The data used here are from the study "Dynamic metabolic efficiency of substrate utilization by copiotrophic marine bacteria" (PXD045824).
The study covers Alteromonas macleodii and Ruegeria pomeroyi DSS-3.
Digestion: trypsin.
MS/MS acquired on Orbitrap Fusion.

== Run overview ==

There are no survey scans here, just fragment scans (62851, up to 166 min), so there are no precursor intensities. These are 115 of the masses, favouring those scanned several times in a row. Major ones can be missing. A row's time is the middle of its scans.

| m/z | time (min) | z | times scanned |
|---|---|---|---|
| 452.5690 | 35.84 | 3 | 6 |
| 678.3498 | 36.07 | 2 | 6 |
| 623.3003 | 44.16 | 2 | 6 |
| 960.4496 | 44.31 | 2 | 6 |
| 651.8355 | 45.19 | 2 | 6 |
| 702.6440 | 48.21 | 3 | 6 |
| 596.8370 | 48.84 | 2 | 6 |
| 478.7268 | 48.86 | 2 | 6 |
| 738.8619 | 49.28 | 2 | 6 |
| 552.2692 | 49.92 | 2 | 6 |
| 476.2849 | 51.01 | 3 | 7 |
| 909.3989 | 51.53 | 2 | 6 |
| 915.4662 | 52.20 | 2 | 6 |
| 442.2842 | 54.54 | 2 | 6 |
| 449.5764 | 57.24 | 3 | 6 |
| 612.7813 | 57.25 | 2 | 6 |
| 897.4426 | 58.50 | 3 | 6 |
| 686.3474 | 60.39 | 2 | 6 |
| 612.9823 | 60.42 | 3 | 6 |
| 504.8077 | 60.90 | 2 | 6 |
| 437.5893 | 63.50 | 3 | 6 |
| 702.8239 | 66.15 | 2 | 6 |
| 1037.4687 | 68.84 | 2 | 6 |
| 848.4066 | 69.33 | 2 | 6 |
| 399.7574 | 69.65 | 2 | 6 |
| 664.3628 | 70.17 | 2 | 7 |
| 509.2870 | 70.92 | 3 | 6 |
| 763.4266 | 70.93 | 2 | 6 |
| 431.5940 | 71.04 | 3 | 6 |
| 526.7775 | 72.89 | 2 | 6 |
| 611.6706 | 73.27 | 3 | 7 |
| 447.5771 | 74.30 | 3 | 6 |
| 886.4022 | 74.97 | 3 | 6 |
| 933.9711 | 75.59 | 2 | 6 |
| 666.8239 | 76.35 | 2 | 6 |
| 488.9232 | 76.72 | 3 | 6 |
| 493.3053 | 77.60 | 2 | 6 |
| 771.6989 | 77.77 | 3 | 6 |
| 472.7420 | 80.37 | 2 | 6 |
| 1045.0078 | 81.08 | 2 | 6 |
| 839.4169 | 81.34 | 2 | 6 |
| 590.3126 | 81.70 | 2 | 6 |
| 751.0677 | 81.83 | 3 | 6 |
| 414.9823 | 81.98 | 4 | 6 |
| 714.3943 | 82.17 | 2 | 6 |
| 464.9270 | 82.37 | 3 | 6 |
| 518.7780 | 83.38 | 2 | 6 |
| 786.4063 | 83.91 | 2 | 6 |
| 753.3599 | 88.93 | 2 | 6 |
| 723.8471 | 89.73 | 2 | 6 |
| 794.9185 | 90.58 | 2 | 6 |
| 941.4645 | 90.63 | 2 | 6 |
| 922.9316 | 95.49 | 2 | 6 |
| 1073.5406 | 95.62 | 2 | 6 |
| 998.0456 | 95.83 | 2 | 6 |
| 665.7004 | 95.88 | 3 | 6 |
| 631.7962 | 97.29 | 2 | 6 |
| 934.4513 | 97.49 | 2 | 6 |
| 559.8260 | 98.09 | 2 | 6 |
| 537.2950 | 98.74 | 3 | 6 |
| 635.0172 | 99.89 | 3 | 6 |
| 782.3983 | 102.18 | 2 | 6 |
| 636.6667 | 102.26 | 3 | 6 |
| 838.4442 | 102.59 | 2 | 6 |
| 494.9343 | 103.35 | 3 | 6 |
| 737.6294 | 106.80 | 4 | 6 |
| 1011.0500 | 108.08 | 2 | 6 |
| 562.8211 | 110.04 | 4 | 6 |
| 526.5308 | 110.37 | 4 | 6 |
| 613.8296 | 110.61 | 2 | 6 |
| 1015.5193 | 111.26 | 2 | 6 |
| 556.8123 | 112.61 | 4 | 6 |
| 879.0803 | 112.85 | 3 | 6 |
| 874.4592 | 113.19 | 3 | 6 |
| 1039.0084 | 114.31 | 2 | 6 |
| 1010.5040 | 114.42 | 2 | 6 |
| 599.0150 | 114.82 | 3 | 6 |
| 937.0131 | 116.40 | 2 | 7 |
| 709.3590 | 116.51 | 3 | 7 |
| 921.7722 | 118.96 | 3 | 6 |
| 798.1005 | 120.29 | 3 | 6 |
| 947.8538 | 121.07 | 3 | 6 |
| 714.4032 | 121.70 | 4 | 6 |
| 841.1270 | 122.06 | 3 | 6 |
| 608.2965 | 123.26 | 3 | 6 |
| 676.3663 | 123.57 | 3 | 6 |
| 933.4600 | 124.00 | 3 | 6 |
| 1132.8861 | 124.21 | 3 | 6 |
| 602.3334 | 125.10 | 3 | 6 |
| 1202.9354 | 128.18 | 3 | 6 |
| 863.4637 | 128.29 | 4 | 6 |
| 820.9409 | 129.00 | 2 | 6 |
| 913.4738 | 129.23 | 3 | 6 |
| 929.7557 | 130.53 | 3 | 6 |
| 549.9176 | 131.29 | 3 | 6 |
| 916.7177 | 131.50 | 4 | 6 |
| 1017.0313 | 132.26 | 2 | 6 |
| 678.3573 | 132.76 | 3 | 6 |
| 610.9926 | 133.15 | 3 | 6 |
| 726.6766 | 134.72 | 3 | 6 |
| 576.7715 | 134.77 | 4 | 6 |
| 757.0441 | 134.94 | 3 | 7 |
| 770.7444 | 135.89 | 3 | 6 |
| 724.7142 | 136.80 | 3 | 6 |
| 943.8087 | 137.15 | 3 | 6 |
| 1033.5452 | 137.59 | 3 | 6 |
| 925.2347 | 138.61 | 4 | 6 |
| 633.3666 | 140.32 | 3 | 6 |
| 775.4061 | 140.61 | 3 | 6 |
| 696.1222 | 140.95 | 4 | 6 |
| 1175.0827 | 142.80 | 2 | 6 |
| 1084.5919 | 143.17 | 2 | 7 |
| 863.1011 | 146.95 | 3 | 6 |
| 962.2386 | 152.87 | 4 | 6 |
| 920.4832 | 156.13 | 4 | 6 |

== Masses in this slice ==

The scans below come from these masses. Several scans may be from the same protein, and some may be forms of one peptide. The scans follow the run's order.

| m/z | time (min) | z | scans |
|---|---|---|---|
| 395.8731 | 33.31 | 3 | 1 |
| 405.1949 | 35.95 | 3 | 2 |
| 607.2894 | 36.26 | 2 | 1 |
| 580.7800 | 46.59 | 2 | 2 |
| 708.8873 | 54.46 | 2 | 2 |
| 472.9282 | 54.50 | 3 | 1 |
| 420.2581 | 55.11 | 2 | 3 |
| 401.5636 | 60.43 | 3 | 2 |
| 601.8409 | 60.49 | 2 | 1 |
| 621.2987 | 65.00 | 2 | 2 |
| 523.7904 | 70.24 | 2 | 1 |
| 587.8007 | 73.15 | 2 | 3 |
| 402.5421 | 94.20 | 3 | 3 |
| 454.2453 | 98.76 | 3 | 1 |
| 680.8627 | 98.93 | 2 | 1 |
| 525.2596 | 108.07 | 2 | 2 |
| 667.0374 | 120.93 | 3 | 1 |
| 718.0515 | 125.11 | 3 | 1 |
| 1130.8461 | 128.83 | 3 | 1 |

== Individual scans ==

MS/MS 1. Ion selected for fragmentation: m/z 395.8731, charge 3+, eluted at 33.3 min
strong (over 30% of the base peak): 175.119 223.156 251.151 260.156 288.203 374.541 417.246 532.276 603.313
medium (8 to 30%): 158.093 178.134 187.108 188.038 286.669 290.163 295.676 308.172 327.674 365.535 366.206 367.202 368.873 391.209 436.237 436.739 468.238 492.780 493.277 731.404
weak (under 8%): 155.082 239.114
Peak annotations: y1+ +R (175.119), y2+ +I (288.203), y3+ +E (417.246), y4+ +D (532.276), y5+ +A (603.313), y6+ +K (731.404), y6++ (366.206), y8++ +GM(ox) (468.238), b2+ +HL (251.151), b3+ +G (308.172), b6++ +M(ox)KA (327.674), y1-NH3+ (158.093), y8-CH4SO++ (436.237), b3-H2O+ (290.163), b4-CH4SO+ (391.209), a2+ (223.156), precursor-CH4SO+++ (374.541)
Proposed sequence: HLGM(ox)KADEIR
Confidence: 0.99

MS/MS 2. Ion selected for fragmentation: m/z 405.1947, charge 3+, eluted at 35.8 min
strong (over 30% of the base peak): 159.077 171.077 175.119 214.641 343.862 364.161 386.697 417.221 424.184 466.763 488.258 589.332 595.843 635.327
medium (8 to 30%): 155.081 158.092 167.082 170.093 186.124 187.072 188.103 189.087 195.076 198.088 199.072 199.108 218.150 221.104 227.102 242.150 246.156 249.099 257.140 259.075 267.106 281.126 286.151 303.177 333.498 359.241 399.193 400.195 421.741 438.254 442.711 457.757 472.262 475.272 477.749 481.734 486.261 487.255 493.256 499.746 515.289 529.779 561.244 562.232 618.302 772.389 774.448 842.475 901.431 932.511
Peak annotations: y1+ +R (175.119), y2+ +Q (303.177), y3+ +N (417.221), y4+ +A (488.258), y5+ +F (635.327), y6+ +H (772.389), y6++ (386.697), y7+ +E (901.431), y8++ +P (499.746), y8+++ (333.498), y1-NH3+ (158.092), y2-NH3+ (286.151), y3-NH3+ (400.195), y5-NH3+ (618.302), b2-H2O+ (198.088), b2-NH3+ (199.072), b4-H2O+ (424.184), b5-H2O+ (561.244), b5-NH3+ (562.232), b5-H2O++ (281.126), a2+ (188.103), precursor-H2O+++ (399.193), PE-CO internal (199.108), PE internal (227.102), PEH internal (364.161)
Proposed sequence: QSPEHFANQR
Confidence: 0.99
Likely co-fragmented peptide: GEPGTGKTELAR [z=3] - b2+ (187.072), y2+ (246.156), y3+ (359.241), y5+ (589.332), y7+ (774.448), y9+ (932.511)

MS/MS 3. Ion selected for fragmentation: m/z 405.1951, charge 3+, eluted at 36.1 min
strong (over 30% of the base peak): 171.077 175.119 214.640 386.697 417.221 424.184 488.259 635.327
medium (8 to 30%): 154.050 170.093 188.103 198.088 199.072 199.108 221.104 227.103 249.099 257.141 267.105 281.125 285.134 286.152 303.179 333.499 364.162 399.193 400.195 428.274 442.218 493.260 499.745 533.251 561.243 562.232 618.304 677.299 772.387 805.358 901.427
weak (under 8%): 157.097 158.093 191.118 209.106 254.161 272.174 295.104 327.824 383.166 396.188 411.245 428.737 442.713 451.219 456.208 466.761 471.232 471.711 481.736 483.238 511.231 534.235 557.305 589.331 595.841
Same precursor as scan 2 and at about the same time. Shared peaks include scan 2's y3+, y4+, y5+, y6+, y6++, y7+, y8++ and y8+++.
Peak annotations: y1+ +R (175.119), y2+ +Q (303.179), y3+ +N (417.221), y4+ +A (488.259), y5+ +F (635.327), y6+ +H (772.387), y6++ (386.697), y7+ +E (901.427), y7++ (451.219), y8++ +P (499.745), y8+++ (333.499), b8++ (456.208), y1-NH3+ (158.093), y2-NH3+ (286.152), y3-NH3+ (400.195), y4-NH3+ (471.232), y5-NH3+ (618.304), b2-H2O+ (198.088), b2-NH3+ (199.072), b4-H2O+ (424.184), b5-H2O+ (561.243), b5-NH3+ (562.232), b5-H2O++ (281.125), b9-H2O++ (511.231), a2+ (188.103), precursor-H2O+++ (399.193), PE-CO internal (199.108), PE internal (227.103), HF-CO internal (257.141), HF internal (285.134), PEH internal (364.162)
Proposed sequence: QSPEHFANQR
Confidence: 0.99

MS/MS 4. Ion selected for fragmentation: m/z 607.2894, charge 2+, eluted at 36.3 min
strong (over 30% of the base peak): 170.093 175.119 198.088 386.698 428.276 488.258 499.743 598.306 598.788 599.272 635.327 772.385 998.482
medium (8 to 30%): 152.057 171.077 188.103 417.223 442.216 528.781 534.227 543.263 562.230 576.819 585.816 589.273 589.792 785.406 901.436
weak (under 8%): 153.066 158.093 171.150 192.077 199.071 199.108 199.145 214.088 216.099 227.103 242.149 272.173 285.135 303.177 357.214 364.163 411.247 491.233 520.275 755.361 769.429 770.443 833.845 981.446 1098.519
Same neutral mass as scan 3, at another charge and at about the same time. Shared peaks include that scan's y2+, y3+, y4+, y5+, y6+, y6++, y7+ and y8++.
Peak annotations: y1+ +R (175.119), y2+ +Q (303.177), y3+ +N (417.223), y4+ +A (488.258), y5+ +F (635.327), y6+ +H (772.385), y6++ (386.698), y7+ +E (901.436), y8+ +P (998.482), y8++ (499.743), y9++ +S (543.263), b2+ +QS (216.099), y1-NH3+ (158.093), y6-NH3+ (755.361), y7-H2O++ (442.216), y8-NH3+ (981.446), y8-NH3++ (491.233), b2-H2O+ (198.088), b2-NH3+ (199.071), b5-NH3+ (562.230), a2+ (188.103), PE-CO internal (199.108), PE internal (227.103), HF internal (285.135), PEH internal (364.163)
Proposed sequence: QSPEHFANQR
Confidence: 0.99

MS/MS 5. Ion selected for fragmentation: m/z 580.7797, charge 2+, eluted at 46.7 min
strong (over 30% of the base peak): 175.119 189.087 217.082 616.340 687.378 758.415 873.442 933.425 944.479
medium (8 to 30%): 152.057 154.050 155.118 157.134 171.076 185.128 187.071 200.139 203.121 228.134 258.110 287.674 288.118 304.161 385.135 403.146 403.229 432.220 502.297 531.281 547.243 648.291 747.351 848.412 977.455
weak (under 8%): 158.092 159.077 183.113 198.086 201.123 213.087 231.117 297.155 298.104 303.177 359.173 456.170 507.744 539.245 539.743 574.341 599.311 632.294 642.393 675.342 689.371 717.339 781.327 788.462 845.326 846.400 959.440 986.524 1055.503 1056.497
Peak annotations: y1+ +R (175.119), y2+ +E (304.161), y3+ +V (403.229), y4+ +V (502.297), y5+ +N (616.340), y6+ +A (687.378), y7+ +A (758.415), y8+ +D (873.442), y9+ +A (944.479), b2+ +SE (217.082), b3+ +A (288.118), b4+ +D (403.146), y1-NH3+ (158.092), y5-NH3+ (599.311), y10-H2O+ (1055.503), y10-NH3+ (1056.497), b4-H2O+ (385.135), b5-H2O+ (456.170), a2+ (189.087), AD-CO internal (159.077), AD internal (187.071), ADA internal (258.110)
Proposed sequence: SEADAANVVER
Confidence: 0.99
Likely co-fragmented peptide: ALETVTDEQR [z=2] - b2+ (185.128), y2+ (303.177), y3+ (432.220), y4+ (547.243), y5+ (648.291), y7+ (848.412), y8+ (977.455)

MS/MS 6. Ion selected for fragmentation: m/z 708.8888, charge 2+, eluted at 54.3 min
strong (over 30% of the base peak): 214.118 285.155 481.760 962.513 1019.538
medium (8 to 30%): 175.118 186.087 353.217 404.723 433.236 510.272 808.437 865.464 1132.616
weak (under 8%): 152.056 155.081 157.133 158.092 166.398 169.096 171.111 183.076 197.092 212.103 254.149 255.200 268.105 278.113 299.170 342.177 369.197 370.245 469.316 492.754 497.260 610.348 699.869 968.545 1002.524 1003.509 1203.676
Peak annotations: y1+ +R (175.118), y3+ +GH (369.197), y4+ +Q (497.260), y5+ +L (610.348), y7+ +PT (808.437), y7++ (404.723), y8+ +G (865.464), y8++ (433.236), y9+ +P (962.513), y9++ (481.760), y10+ +G (1019.538), y10++ (510.272), y11+ +I (1132.616), y12+ +A (1203.676), b2+ +VN (214.118), b3+ +A (285.155), y1-NH3+ (158.092), y10-NH3+ (1002.524), b2-NH3+ (197.092), GP internal (155.081), IG internal (171.111), NA internal (186.087), GPG internal (212.103), NAI internal (299.170)
Proposed sequence: VNAIGPGPTLQGHR
Confidence: 0.99

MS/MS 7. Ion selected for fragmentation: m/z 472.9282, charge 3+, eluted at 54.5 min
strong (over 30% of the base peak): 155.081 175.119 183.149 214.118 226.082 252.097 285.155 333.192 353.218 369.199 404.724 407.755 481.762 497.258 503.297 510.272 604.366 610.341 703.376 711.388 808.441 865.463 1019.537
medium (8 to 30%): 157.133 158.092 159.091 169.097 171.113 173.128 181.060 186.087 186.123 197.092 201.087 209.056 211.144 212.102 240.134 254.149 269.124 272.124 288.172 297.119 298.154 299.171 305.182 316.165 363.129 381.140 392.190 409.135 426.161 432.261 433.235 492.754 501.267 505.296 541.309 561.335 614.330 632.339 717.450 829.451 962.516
Same neutral mass as scan 6, in a different charge state and at about the same time. Recurring here: that scan's y7+, y7++, y8+, y8++, y9+, y9++, y10+ and y10++.
Peak annotations: y1+ +R (175.119), y3+ +GH (369.199), y4+ +Q (497.258), y5+ +L (610.341), y6+ +T (711.388), y7+ +P (808.441), y7++ (404.724), y8+ +G (865.463), y8++ (433.235), y9+ +P (962.516), y9++ (481.762), y10+ +G (1019.537), y10++ (510.272), b2+ +VN (214.118), b3+ +A (285.155), y1-NH3+ (158.092), y10-H2O++ (501.267), b2-NH3+ (197.092), a2+ (186.123), GP internal (155.081), IG internal (171.113), NA internal (186.087), GPG internal (212.102), NAI internal (299.171)
Proposed sequence: VNAIGPGPTLQGHR
Confidence: 0.99
Likely co-fragmented peptide: ENAEAVWK [z=2] - y2+ (333.192), y3+ (432.261), y4+ (503.297), y5+ (632.339), y6+ (703.376)

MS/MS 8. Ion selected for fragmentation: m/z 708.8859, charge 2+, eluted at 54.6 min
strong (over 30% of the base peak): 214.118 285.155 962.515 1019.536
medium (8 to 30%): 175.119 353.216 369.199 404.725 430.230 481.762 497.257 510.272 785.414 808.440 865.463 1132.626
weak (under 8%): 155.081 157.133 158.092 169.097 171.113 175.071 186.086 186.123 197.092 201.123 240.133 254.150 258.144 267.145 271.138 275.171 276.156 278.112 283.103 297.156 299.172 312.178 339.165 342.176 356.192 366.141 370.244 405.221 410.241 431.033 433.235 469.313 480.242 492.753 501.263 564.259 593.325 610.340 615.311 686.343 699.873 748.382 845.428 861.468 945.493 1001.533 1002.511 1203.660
The same neutral mass as scan 7, in a different charge state and at about the same time. The peaks in common include that scan's y7+, y7++, y8+, y8++, y9+, y9++, y10+ and y10++.
Peak annotations: y1+ +R (175.119), y2+ +H (312.178), y3+ +G (369.199), y4+ +Q (497.257), y5+ +L (610.340), y7+ +PT (808.440), y7++ (404.725), y8+ +G (865.463), y8++ (433.235), y9+ +P (962.515), y9++ (481.762), y10+ +G (1019.536), y10++ (510.272), y11+ +I (1132.626), y12+ +A (1203.660), b2+ +VN (214.118), b3+ +A (285.155), y1-NH3+ (158.092), y9-NH3+ (945.493), y10-H2O+ (1001.533), y10-NH3+ (1002.511), y10-H2O++ (501.263), b2-NH3+ (197.092), b3-H2O+ (267.145), a2+ (186.123), GP internal (155.081), IG internal (171.113), NA internal (186.086), NAI internal (299.172), NAIG internal (356.192)
Proposed sequence: VNAIGPGPTLQGHR
Confidence: 0.99

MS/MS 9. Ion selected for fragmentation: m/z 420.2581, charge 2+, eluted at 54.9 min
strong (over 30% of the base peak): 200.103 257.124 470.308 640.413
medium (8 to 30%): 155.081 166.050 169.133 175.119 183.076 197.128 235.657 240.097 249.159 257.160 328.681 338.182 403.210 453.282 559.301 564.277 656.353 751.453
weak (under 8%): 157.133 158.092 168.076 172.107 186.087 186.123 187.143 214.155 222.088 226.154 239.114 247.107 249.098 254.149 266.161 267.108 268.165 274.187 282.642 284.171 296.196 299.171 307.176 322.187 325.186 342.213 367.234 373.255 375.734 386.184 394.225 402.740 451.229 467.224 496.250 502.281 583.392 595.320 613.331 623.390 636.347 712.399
Peak annotations: y1+ +R (175.119), y2+ +V (274.187), y3+ +V (373.255), y4+ +P (470.308), y4++ (235.657), y5+ +L (583.392), y6+ +G (640.413), b2+ +AQ (200.103), b3+ +G (257.124), y1-NH3+ (158.092), y2-NH3+ (257.160), y4-NH3+ (453.282), y6-NH3+ (623.390), b2-NH3+ (183.076), b3-H2O+ (239.114), b3-NH3+ (240.097), a2+ (172.107), PV-CO internal (169.133), QG internal (186.087), PV internal (197.128), GLP internal (268.165), PVV internal (296.196), QGL internal (299.171), GLPV internal (367.234)
Proposed sequence: AQGLPVVR
Confidence: 0.99

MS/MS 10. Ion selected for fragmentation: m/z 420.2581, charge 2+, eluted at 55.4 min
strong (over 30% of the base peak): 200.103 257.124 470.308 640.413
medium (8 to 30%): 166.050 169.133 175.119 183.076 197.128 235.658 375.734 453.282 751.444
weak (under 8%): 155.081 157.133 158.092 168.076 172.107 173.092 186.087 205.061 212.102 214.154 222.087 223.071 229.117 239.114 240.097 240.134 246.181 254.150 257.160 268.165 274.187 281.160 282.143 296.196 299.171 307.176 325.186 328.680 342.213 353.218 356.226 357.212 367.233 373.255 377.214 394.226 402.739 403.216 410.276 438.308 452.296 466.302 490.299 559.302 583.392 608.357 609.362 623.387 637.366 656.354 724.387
The same precursor as scan 9. Shared peaks include that scan's b3+, y1+, y2+, y3+, y4+, y4++, y5+ and y6+.
Peak annotations: y1+ +R (175.119), y2+ +V (274.187), y3+ +V (373.255), y4+ +P (470.308), y4++ (235.658), y5+ +L (583.392), y6+ +G (640.413), b2+ +AQ (200.103), b3+ +G (257.124), y1-NH3+ (158.092), y2-NH3+ (257.160), y3-NH3+ (356.226), y4-H2O+ (452.296), y4-NH3+ (453.282), y6-NH3+ (623.387), y7-NH3+ (751.444), b2-NH3+ (183.076), b3-H2O+ (239.114), b3-NH3+ (240.097), a2+ (172.107), PV-CO internal (169.133), QG internal (186.087), PV internal (197.128), GLP internal (268.165), PVV internal (296.196), QGL internal (299.171), GLPV internal (367.233)
Proposed sequence: AQGLPVVR
Confidence: 0.99

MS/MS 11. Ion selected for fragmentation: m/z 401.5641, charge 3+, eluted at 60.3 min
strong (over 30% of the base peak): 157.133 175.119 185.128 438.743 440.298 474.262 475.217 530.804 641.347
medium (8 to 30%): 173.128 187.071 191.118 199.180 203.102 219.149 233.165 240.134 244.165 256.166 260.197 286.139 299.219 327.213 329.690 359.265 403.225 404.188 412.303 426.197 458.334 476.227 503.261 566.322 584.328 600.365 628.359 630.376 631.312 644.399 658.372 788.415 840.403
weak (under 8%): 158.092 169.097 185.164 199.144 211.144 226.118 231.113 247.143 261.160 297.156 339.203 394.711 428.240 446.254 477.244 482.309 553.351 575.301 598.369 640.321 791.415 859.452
Peak annotations: y1+ +R (175.119), y6+ (658.372), y6++ (329.690), y7++ +F (403.225), y8++ +A (438.743), y9++ +A (474.262), y10++ +L (530.804), y11++ +A (566.322), b3+ +AAL (256.166), y1-NH3+ (158.092), y3-NH3+ (428.240), y7-NH3+ (788.415), y7-NH3++ (394.711), y8-NH3+ (859.452), b8-H2O+ (641.347), AL-CO internal (157.133), AL internal (185.128)
Proposed sequence: AALAAFGGVNRR
Confidence: 0.99

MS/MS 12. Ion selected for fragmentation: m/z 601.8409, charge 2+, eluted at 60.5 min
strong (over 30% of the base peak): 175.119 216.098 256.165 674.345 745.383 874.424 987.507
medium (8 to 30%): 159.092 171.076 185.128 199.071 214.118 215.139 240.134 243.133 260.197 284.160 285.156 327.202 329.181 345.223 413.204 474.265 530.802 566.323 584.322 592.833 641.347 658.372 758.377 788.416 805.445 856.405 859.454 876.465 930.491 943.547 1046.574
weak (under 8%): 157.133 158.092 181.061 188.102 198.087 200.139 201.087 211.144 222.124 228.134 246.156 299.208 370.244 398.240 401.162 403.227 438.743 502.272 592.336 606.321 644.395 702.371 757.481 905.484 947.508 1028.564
The same neutral mass as scan 11, in a different charge state and at about the same time. Recurring here: scan 11's b3+, y1+, y6+, y7++, y8++, y9++, y10++ and y11++.
Peak annotations: y1+ +R (175.119), y6+ (658.372), y7+ +F (805.445), y7++ (403.227), y8++ +A (438.743), y9+ +A (947.508), y9++ (474.265), y10++ +L (530.802), y11++ +A (566.323), b3+ +AAL (256.165), b4+ +A (327.202), b5+ +A (398.240), b11+ (1028.564), y1-NH3+ (158.092), y7-NH3+ (788.416), y8-NH3+ (859.454), y9-NH3+ (930.491), b7-H2O+ (584.322), b8-H2O+ (641.347), a4+ (299.208), a5+ (370.244), precursor-H2O++ (592.833), GGV internal (214.118)
Proposed sequence: AALAAFGGVNRR
Confidence: 0.99
Likely co-fragmented peptide: TNLEAAEEVAR [z=2] - b2+ (216.098), y2+ (246.156), b3+ (329.181), y3+ (345.223), y6+ (674.345), y7+ (745.383), y8+ (874.424), y9+ (987.507)

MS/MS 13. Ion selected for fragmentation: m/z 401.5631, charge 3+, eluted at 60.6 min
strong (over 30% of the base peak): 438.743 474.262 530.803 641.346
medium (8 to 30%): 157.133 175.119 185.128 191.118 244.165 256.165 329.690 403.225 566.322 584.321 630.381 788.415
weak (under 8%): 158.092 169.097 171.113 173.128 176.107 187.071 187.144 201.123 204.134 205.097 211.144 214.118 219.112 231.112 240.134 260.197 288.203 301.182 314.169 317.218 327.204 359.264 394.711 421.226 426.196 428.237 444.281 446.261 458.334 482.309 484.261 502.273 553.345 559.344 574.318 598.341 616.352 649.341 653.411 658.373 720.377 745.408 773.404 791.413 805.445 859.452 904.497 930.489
Same neutral mass as scan 12, at another charge and at about the same time. Shared peaks include scan 12's y1+, y6+, y7+, y7++, y8++, y9++, y10++ and y11++.
Peak annotations: y1+ +R (175.119), y5++ (301.182), y6+ +G (658.373), y6++ (329.690), y7+ +F (805.445), y7++ (403.225), y8++ +A (438.743), y9++ +A (474.262), y10++ +L (530.803), y11++ +A (566.322), b3+ +AAL (256.165), b4+ +A (327.204), y1-NH3+ (158.092), y3-NH3+ (428.237), y7-NH3+ (788.415), y7-NH3++ (394.711), y8-NH3+ (859.452), y9-NH3+ (930.489), b7-H2O+ (584.321), b8-H2O+ (641.346), AL-CO internal (157.133), AL internal (185.128), AF-CO internal (191.118), FG internal (205.097), VN internal (214.118), AF internal (219.112)
Proposed sequence: AALAAFGGVNRR
Confidence: 0.99

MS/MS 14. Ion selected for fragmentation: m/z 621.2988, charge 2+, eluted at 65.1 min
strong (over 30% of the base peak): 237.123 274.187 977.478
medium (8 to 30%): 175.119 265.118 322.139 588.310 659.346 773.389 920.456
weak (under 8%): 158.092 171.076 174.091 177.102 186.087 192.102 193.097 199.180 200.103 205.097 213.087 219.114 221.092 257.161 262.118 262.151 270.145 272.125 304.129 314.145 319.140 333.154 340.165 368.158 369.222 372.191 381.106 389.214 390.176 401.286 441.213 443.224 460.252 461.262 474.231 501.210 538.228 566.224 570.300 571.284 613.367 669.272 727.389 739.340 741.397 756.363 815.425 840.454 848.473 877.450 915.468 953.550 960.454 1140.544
Peak annotations: y1+ +R (175.119), y2+ +V (274.187), y3+ +D (389.214), y4+ +A (460.252), y5+ +Q (588.310), y6+ +A (659.346), y7+ +N (773.389), y8+ +F (920.456), y9+ +G (977.478), y10+ +Y (1140.544), b2+ +TY (265.118), b3+ +G (322.139), y1-NH3+ (158.092), y2-NH3+ (257.161), y3-NH3+ (372.191), y4-NH3+ (443.224), y5-H2O+ (570.300), y5-NH3+ (571.284), y7-NH3+ (756.363), y9-NH3+ (960.454), b3-H2O+ (304.129), b5-NH3+ (566.224), a2+ (237.123), GF-CO internal (177.102), NA internal (186.087), YG-CO internal (193.097), AQ internal (200.103), GF internal (205.097), YG internal (221.092), FN internal (262.118), NAQ internal (314.145), GFN internal (319.140), FNA internal (333.154), YGF internal (368.158), GFNA internal (390.176)
Proposed sequence: TYGFNAQADVR
Confidence: 0.99

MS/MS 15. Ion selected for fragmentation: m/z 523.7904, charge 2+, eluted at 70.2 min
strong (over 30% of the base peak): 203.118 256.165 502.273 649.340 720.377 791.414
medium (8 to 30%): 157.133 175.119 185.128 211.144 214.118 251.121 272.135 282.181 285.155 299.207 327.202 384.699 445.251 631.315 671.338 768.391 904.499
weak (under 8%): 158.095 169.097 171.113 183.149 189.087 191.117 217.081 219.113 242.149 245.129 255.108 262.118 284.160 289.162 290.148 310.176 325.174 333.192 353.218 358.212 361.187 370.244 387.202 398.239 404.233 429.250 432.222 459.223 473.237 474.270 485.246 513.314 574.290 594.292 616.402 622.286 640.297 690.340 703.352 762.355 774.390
Compared with scan 12, this peptide measures about 156.10 Da lighter. The peaks in common include scan 12's b3+, b4+, b5+ and y1+. Shifted by that mass, divided by the ion's charge: scan 12's y6+ to 502.273 (y5+ here), y7+ to 649.340 (y6+ here), y7++ to 325.174 (y6++ here), y9+ to 791.414 (y8+ here).
Peak annotations: y1+ +R (175.119), y2+ +N (289.162), y4+ +GV (445.251), y5+ +G (502.273), y6+ +F (649.340), y6++ (325.174), y7+ +A (720.377), y8+ +A (791.414), y9+ +L (904.499), b3+ +AAL (256.165), b4+ +A (327.202), b5+ +A (398.239), y1-NH3+ (158.095), y2-NH3+ (272.135), y5-NH3+ (485.246), y7-NH3+ (703.352), y8-NH3+ (774.390), a4+ (299.207), a5+ (370.244), AL-CO internal (157.133), AL internal (185.128), AF-CO internal (191.117), VN internal (214.118), AF internal (219.113), FGG internal (262.118), AAF internal (290.148), FGGV internal (361.187)
Proposed sequence: AALAAFGGVNR
Confidence: 0.99

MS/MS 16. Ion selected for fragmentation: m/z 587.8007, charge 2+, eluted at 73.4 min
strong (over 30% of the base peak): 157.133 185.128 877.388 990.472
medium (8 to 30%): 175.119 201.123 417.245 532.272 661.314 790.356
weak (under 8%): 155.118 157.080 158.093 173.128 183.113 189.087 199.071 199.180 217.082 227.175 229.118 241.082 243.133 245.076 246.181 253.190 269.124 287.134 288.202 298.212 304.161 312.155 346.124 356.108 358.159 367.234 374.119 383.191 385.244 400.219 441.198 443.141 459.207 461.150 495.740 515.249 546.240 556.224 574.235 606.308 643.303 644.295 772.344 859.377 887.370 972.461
Peak annotations: y1+ +R (175.119), y2+ +E (304.161), y3+ +L (417.245), y4+ +D (532.272), y5+ +E (661.314), y6+ +E (790.356), y7+ +S (877.388), y8+ +L (990.472), y8++ (495.740), b2+ +AI (185.128), b3+ +L (298.212), b4+ +S (385.244), y1-NH3+ (158.093), y2-NH3+ (287.134), y3-NH3+ (400.219), y4-NH3+ (515.249), y5-H2O+ (643.303), y6-H2O+ (772.344), y7-H2O+ (859.377), y8-H2O+ (972.461), b4-H2O+ (367.234), a2+ (157.133), LS-CO internal (173.128), LS-H2O internal (183.113), SE-CO internal (189.087), SE-H2O internal (199.071), IL-CO internal (199.180), LS internal (201.123), SE internal (217.082), IL internal (227.175), DL internal (229.118), LE internal (243.133), ED internal (245.076), SEE internal (346.124), EED-H2O internal (356.108), EDL internal (358.159), EED internal (374.119), LSEE internal (459.207), SEED internal (461.150)
Proposed sequence: AILSEEDLER
Confidence: 0.99

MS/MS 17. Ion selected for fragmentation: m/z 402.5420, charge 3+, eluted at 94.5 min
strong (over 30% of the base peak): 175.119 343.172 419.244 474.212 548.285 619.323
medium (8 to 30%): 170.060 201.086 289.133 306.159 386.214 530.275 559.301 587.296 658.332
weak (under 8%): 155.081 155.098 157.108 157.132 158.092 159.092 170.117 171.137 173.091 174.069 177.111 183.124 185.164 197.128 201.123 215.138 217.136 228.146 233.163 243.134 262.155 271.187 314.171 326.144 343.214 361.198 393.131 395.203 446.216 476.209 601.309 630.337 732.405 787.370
Peak annotations: y1+ +R (175.119), y2+ +M (306.159), y3+ +L (419.244), y4+ +E (548.285), y5+ +A (619.323), y6+ +L (732.405), b2+ +RA (228.146), b3+ +D (343.172), b4+ +M (474.212), b5+ +L (587.296), b6+ +A (658.332), b7+ +E (787.370), y1-H2O+ (157.108), y1-NH3+ (158.092), y2-NH3+ (289.133), y4-H2O+ (530.275), y5-H2O+ (601.309), b3-NH3+ (326.144), a4+ (446.216), a5+ (559.301), a6+ (630.337), AE-CO internal (173.091), AE internal (201.086), EL-CO internal (215.138), EL internal (243.134), LAE internal (314.171)
Proposed sequence: RADMLAELMR
Confidence: 0.99

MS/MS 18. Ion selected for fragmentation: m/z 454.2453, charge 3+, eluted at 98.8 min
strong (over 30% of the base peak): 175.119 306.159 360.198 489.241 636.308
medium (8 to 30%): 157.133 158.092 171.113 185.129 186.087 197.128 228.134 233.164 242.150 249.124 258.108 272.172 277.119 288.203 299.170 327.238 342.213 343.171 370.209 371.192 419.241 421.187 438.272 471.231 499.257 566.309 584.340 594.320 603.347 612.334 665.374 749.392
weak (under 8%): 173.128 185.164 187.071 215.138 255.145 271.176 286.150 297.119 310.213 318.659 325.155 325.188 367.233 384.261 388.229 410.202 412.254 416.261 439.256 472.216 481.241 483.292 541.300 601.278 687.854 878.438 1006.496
Peak annotations: y1+ +R (175.119), y3+ +GQ (360.198), y4+ +E (489.241), y5+ +F (636.308), y5++ (318.659), y6+ +I (749.392), y7+ +E (878.438), y9+ +GA (1006.496), b2+ +LA (185.129), b3+ +G (242.150), b5+ +LG (412.254), b6+ +A (483.292), b7+ +E (612.334), y1-NH3+ (158.092), y2-NH3+ (286.150), y3-NH3+ (343.171), y4-H2O+ (471.231), y4-NH3+ (472.216), b7-H2O+ (594.320), a2+ (157.133), a5+ (384.261), a7+ (584.340), GL internal (171.113), GQ internal (186.087), EG internal (187.071), GLG internal (228.134), FE-CO internal (249.124), GAE internal (258.108), FE internal (277.119), AGLG internal (299.170), LGAE internal (371.192)
Proposed sequence: LAGLGAEIFEGQR
Confidence: 0.99

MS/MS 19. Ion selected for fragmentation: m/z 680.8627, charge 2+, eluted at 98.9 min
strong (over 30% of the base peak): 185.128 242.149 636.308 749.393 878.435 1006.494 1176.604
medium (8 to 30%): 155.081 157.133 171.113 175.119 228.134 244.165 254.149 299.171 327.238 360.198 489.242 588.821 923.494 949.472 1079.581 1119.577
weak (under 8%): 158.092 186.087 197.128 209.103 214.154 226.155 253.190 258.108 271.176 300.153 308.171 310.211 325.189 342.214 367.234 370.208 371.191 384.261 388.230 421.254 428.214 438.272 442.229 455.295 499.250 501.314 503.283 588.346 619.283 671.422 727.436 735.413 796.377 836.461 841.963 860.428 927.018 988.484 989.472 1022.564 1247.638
The same neutral mass as scan 18, at another charge and at about the same time. The peaks in common include scan 18's b3+, y1+, y3+, y4+, y5+, y6+, y7+ and y9+.
Peak annotations: y1+ +R (175.119), y3+ +GQ (360.198), y4+ +E (489.242), y5+ +F (636.308), y6+ +I (749.393), y7+ +E (878.435), y8+ +A (949.472), y9+ +G (1006.494), y10+ +L (1119.577), y11+ +G (1176.604), y12+ +A (1247.638), b2+ +LA (185.128), b3+ +G (242.149), y1-NH3+ (158.092), y5-NH3+ (619.283), y7-H2O+ (860.428), y9-H2O+ (988.484), y9-NH3+ (989.472), a2+ (157.133), a3+ (214.154), GL internal (171.113), GQ internal (186.087), GLG internal (228.134), GAE internal (258.108), AGLG internal (299.171), LGAE internal (371.191)
Proposed sequence: LAGLGAEIFEGQR
Confidence: 0.99

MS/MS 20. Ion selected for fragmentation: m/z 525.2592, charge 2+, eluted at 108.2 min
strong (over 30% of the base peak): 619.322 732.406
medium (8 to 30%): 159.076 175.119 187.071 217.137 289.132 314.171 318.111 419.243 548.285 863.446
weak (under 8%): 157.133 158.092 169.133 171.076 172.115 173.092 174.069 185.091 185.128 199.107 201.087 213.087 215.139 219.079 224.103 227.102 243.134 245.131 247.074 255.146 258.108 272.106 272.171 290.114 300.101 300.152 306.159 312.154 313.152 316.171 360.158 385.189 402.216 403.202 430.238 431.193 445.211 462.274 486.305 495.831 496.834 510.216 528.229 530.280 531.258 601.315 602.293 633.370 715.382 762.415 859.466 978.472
Against scan 17, the neutral mass is about 156.10 Da lighter. Shared peaks include scan 17's y1+, y2+, y3+, y4+, y5+ and y6+. Moved by the same mass: scan 17's b3+ to 187.071 (b2+ here), b4+ to 318.111 (b3+ here), b5+ to 431.193 (b4+ here).
Peak annotations: y1+ +R (175.119), y2+ +M (306.159), y3+ +L (419.243), y4+ +E (548.285), y5+ +A (619.322), y6+ +L (732.406), y7+ +M (863.446), y8+ +D (978.472), b2+ +AD (187.071), b3+ +M (318.111), b4+ +L (431.193), y1-NH3+ (158.092), y2-NH3+ (289.132), y3-NH3+ (402.216), y4-H2O+ (530.280), y4-NH3+ (531.258), y5-H2O+ (601.315), y5-NH3+ (602.293), y6-NH3+ (715.382), b3-H2O+ (300.101), a2+ (159.076), a3+ (290.114), a4+ (403.202), LA-CO internal (157.133), AE-CO internal (173.092), LA internal (185.128), AE internal (201.087), EL-CO internal (215.139), ML-CO internal (217.137), DM-CO internal (219.079), EL internal (243.134), ML internal (245.131), DM internal (247.074), LAE internal (314.171), MLA internal (316.171), DML internal (360.158), MLAE internal (445.211)
Proposed sequence: ADMLAELMR
Confidence: 0.99
Likely co-fragmented peptide: PDVTDIAPEFTLPR [z=3] - b2+ (213.087), y2+ (272.171), b3+ (312.154), y4+ (486.305), b5+ (528.229), y5+ (633.370), y6+ (762.415), y7+ (859.466)

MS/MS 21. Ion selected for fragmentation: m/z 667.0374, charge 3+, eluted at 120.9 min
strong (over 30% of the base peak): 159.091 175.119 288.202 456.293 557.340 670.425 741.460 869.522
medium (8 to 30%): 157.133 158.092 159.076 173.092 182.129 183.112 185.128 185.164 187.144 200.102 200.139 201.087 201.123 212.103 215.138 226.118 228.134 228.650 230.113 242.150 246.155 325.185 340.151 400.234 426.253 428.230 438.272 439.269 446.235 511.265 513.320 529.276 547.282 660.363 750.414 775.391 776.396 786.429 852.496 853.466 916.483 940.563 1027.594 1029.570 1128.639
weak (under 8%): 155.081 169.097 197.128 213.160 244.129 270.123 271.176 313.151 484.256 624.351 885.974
Peak annotations: y1+ +R (175.119), y2+ +I (288.202), y4+ +PA (456.293), y4++ (228.650), y5+ +T (557.340), y6+ +L (670.425), y7+ +A (741.460), y8+ +Q (869.522), y9+ +A (940.563), y10+ +S (1027.594), y11+ +T (1128.639), b3+ +AGL (242.150), b4+ +W (428.230), b5+ +T (529.276), y1-NH3+ (158.092), y2-NH3+ (271.176), y4-NH3+ (439.269), y8-NH3+ (852.496), y8-H2O++ (426.253), b5-H2O+ (511.265), b6-H2O+ (624.351), b8-H2O+ (853.466), a4+ (400.234), AL-CO internal (157.133), SA internal (159.076), PA internal (169.097), AL internal (185.128), TL-CO internal (187.144), TL-H2O internal (197.128), AQ internal (200.102), TQ-H2O internal (212.103), TL internal (215.138), TQ internal (230.113), immonium W (159.091)
Proposed sequence: AGLWTLTQTSAQALTPAIR
Confidence: 0.99

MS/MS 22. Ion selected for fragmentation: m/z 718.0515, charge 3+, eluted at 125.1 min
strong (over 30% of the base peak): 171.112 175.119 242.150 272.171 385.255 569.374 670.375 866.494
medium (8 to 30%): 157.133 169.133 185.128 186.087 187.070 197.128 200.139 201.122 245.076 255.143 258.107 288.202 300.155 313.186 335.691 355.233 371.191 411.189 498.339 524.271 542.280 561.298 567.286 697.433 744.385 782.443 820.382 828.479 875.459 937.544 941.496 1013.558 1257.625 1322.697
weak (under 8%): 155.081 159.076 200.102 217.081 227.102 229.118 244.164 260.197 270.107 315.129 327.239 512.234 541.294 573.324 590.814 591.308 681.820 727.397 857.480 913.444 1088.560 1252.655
Peak annotations: y1+ +R (175.119), y2+ +P (272.171), y3+ +L (385.255), y4+ +L (498.339), y5+ +A (569.374), y6+ +Q (697.433), y7+ +M (828.479), y9+ +GQ (1013.558), y11+ +DE (1257.625), b2+ +AV (171.112), b3+ +A (242.150), b4+ +L (355.233), b8+ (782.443), y2-NH3+ (255.143), a4+ (327.239), ADL internal (300.155), ALQ internal (313.186), QAD internal (315.129)
Proposed sequence: AVALQADLLDEGQMQALLPR
Confidence: 0.99

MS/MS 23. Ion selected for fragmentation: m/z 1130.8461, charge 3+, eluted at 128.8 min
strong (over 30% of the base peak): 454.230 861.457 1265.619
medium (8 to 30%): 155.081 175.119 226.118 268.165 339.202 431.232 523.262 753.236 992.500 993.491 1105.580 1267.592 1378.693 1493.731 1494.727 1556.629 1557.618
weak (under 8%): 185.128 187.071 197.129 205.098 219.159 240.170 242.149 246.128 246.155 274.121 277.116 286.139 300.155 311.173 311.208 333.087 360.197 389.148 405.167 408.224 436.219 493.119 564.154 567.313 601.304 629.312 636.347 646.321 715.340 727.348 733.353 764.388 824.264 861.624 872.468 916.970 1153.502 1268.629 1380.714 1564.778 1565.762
Peak annotations: nothing assigned
Proposed sequence: no confident match
Several fragments fit a peptide of similar m/z: LAGFEQSPYC(cam)C(cam)GDAPGLADIC(cam)LMPQIYNAR [z=3] - y1+ (175.119), b2+ (185.128), b3+ (242.149), y2+ (246.155), y3+ (360.197), y4+ (523.262), y5+ (636.347), b6+ (646.321), b7+ (733.353), y7+ (861.457), y8+ (992.500), y9+ (1105.580), b10+ (1153.502), y10+ (1265.619), y11+ (1378.693), y12+ (1493.731)

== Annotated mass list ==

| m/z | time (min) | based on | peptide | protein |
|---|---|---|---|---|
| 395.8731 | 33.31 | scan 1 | HLGM(ox)KADEIR | murC |
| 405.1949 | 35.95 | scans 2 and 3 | QSPEHFANQR | Oxidoreductase, short chain dehydrogenase/reductase family (Q5LMC6) |
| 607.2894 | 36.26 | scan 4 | QSPEHFANQR | Oxidoreductase, short chain dehydrogenase/reductase family (Q5LMC6) |
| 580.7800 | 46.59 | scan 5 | SEADAANVVER | Oxidoreductase, short chain dehydrogenase/reductase family (Q5LMC6) |
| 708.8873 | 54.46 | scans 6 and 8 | VNAIGPGPTLQGHR | Oxidoreductase, short chain dehydrogenase/reductase family (Q5LMC6) |
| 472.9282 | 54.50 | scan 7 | VNAIGPGPTLQGHR | Oxidoreductase, short chain dehydrogenase/reductase family (Q5LMC6) |
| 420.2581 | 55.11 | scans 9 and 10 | AQGLPVVR | murC |
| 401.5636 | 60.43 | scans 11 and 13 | AALAAFGGVNRR | murC |
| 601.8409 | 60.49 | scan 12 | AALAAFGGVNRR | murC |
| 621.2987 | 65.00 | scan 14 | TYGFNAQADVR | murC |
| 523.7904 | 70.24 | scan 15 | AALAAFGGVNR | murC |
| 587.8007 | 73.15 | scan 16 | AILSEEDLER | murC |
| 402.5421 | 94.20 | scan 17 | RADMLAELMR | murC |
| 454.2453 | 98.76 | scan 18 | LAGLGAEIFEGQR | murC |
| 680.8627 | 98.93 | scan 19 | LAGLGAEIFEGQR | murC |
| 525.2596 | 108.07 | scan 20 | ADMLAELMR | murC |
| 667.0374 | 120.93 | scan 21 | AGLWTLTQTSAQALTPAIR | Oxidoreductase, short chain dehydrogenase/reductase family (Q5LMC6) |
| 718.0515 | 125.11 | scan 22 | AVALQADLLDEGQMQALLPR | Oxidoreductase, short chain dehydrogenase/reductase family (Q5LMC6) |
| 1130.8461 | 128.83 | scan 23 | unlabelled | - |

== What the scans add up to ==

- Scans 1, 9, 10, 11, 12, 13, 14, 15, 16, 17, 18, 19 and 20: 9 peptides of UDP-N-acetylmuramate--L-alanine ligase (murC, Q5LU62). These scans cover residues 52-64, 92-109, 241-251, 300-321 and 423-432 of its 465 residues.
- Scans 2, 3, 4, 5, 6, 7, 8, 21 and 22: 5 peptides of Oxidoreductase, short chain dehydrogenase/reductase family (SPO3638, Q5LMC6). These scans cover residues 35-45, 53-72 and 166-208 of its 259 residues.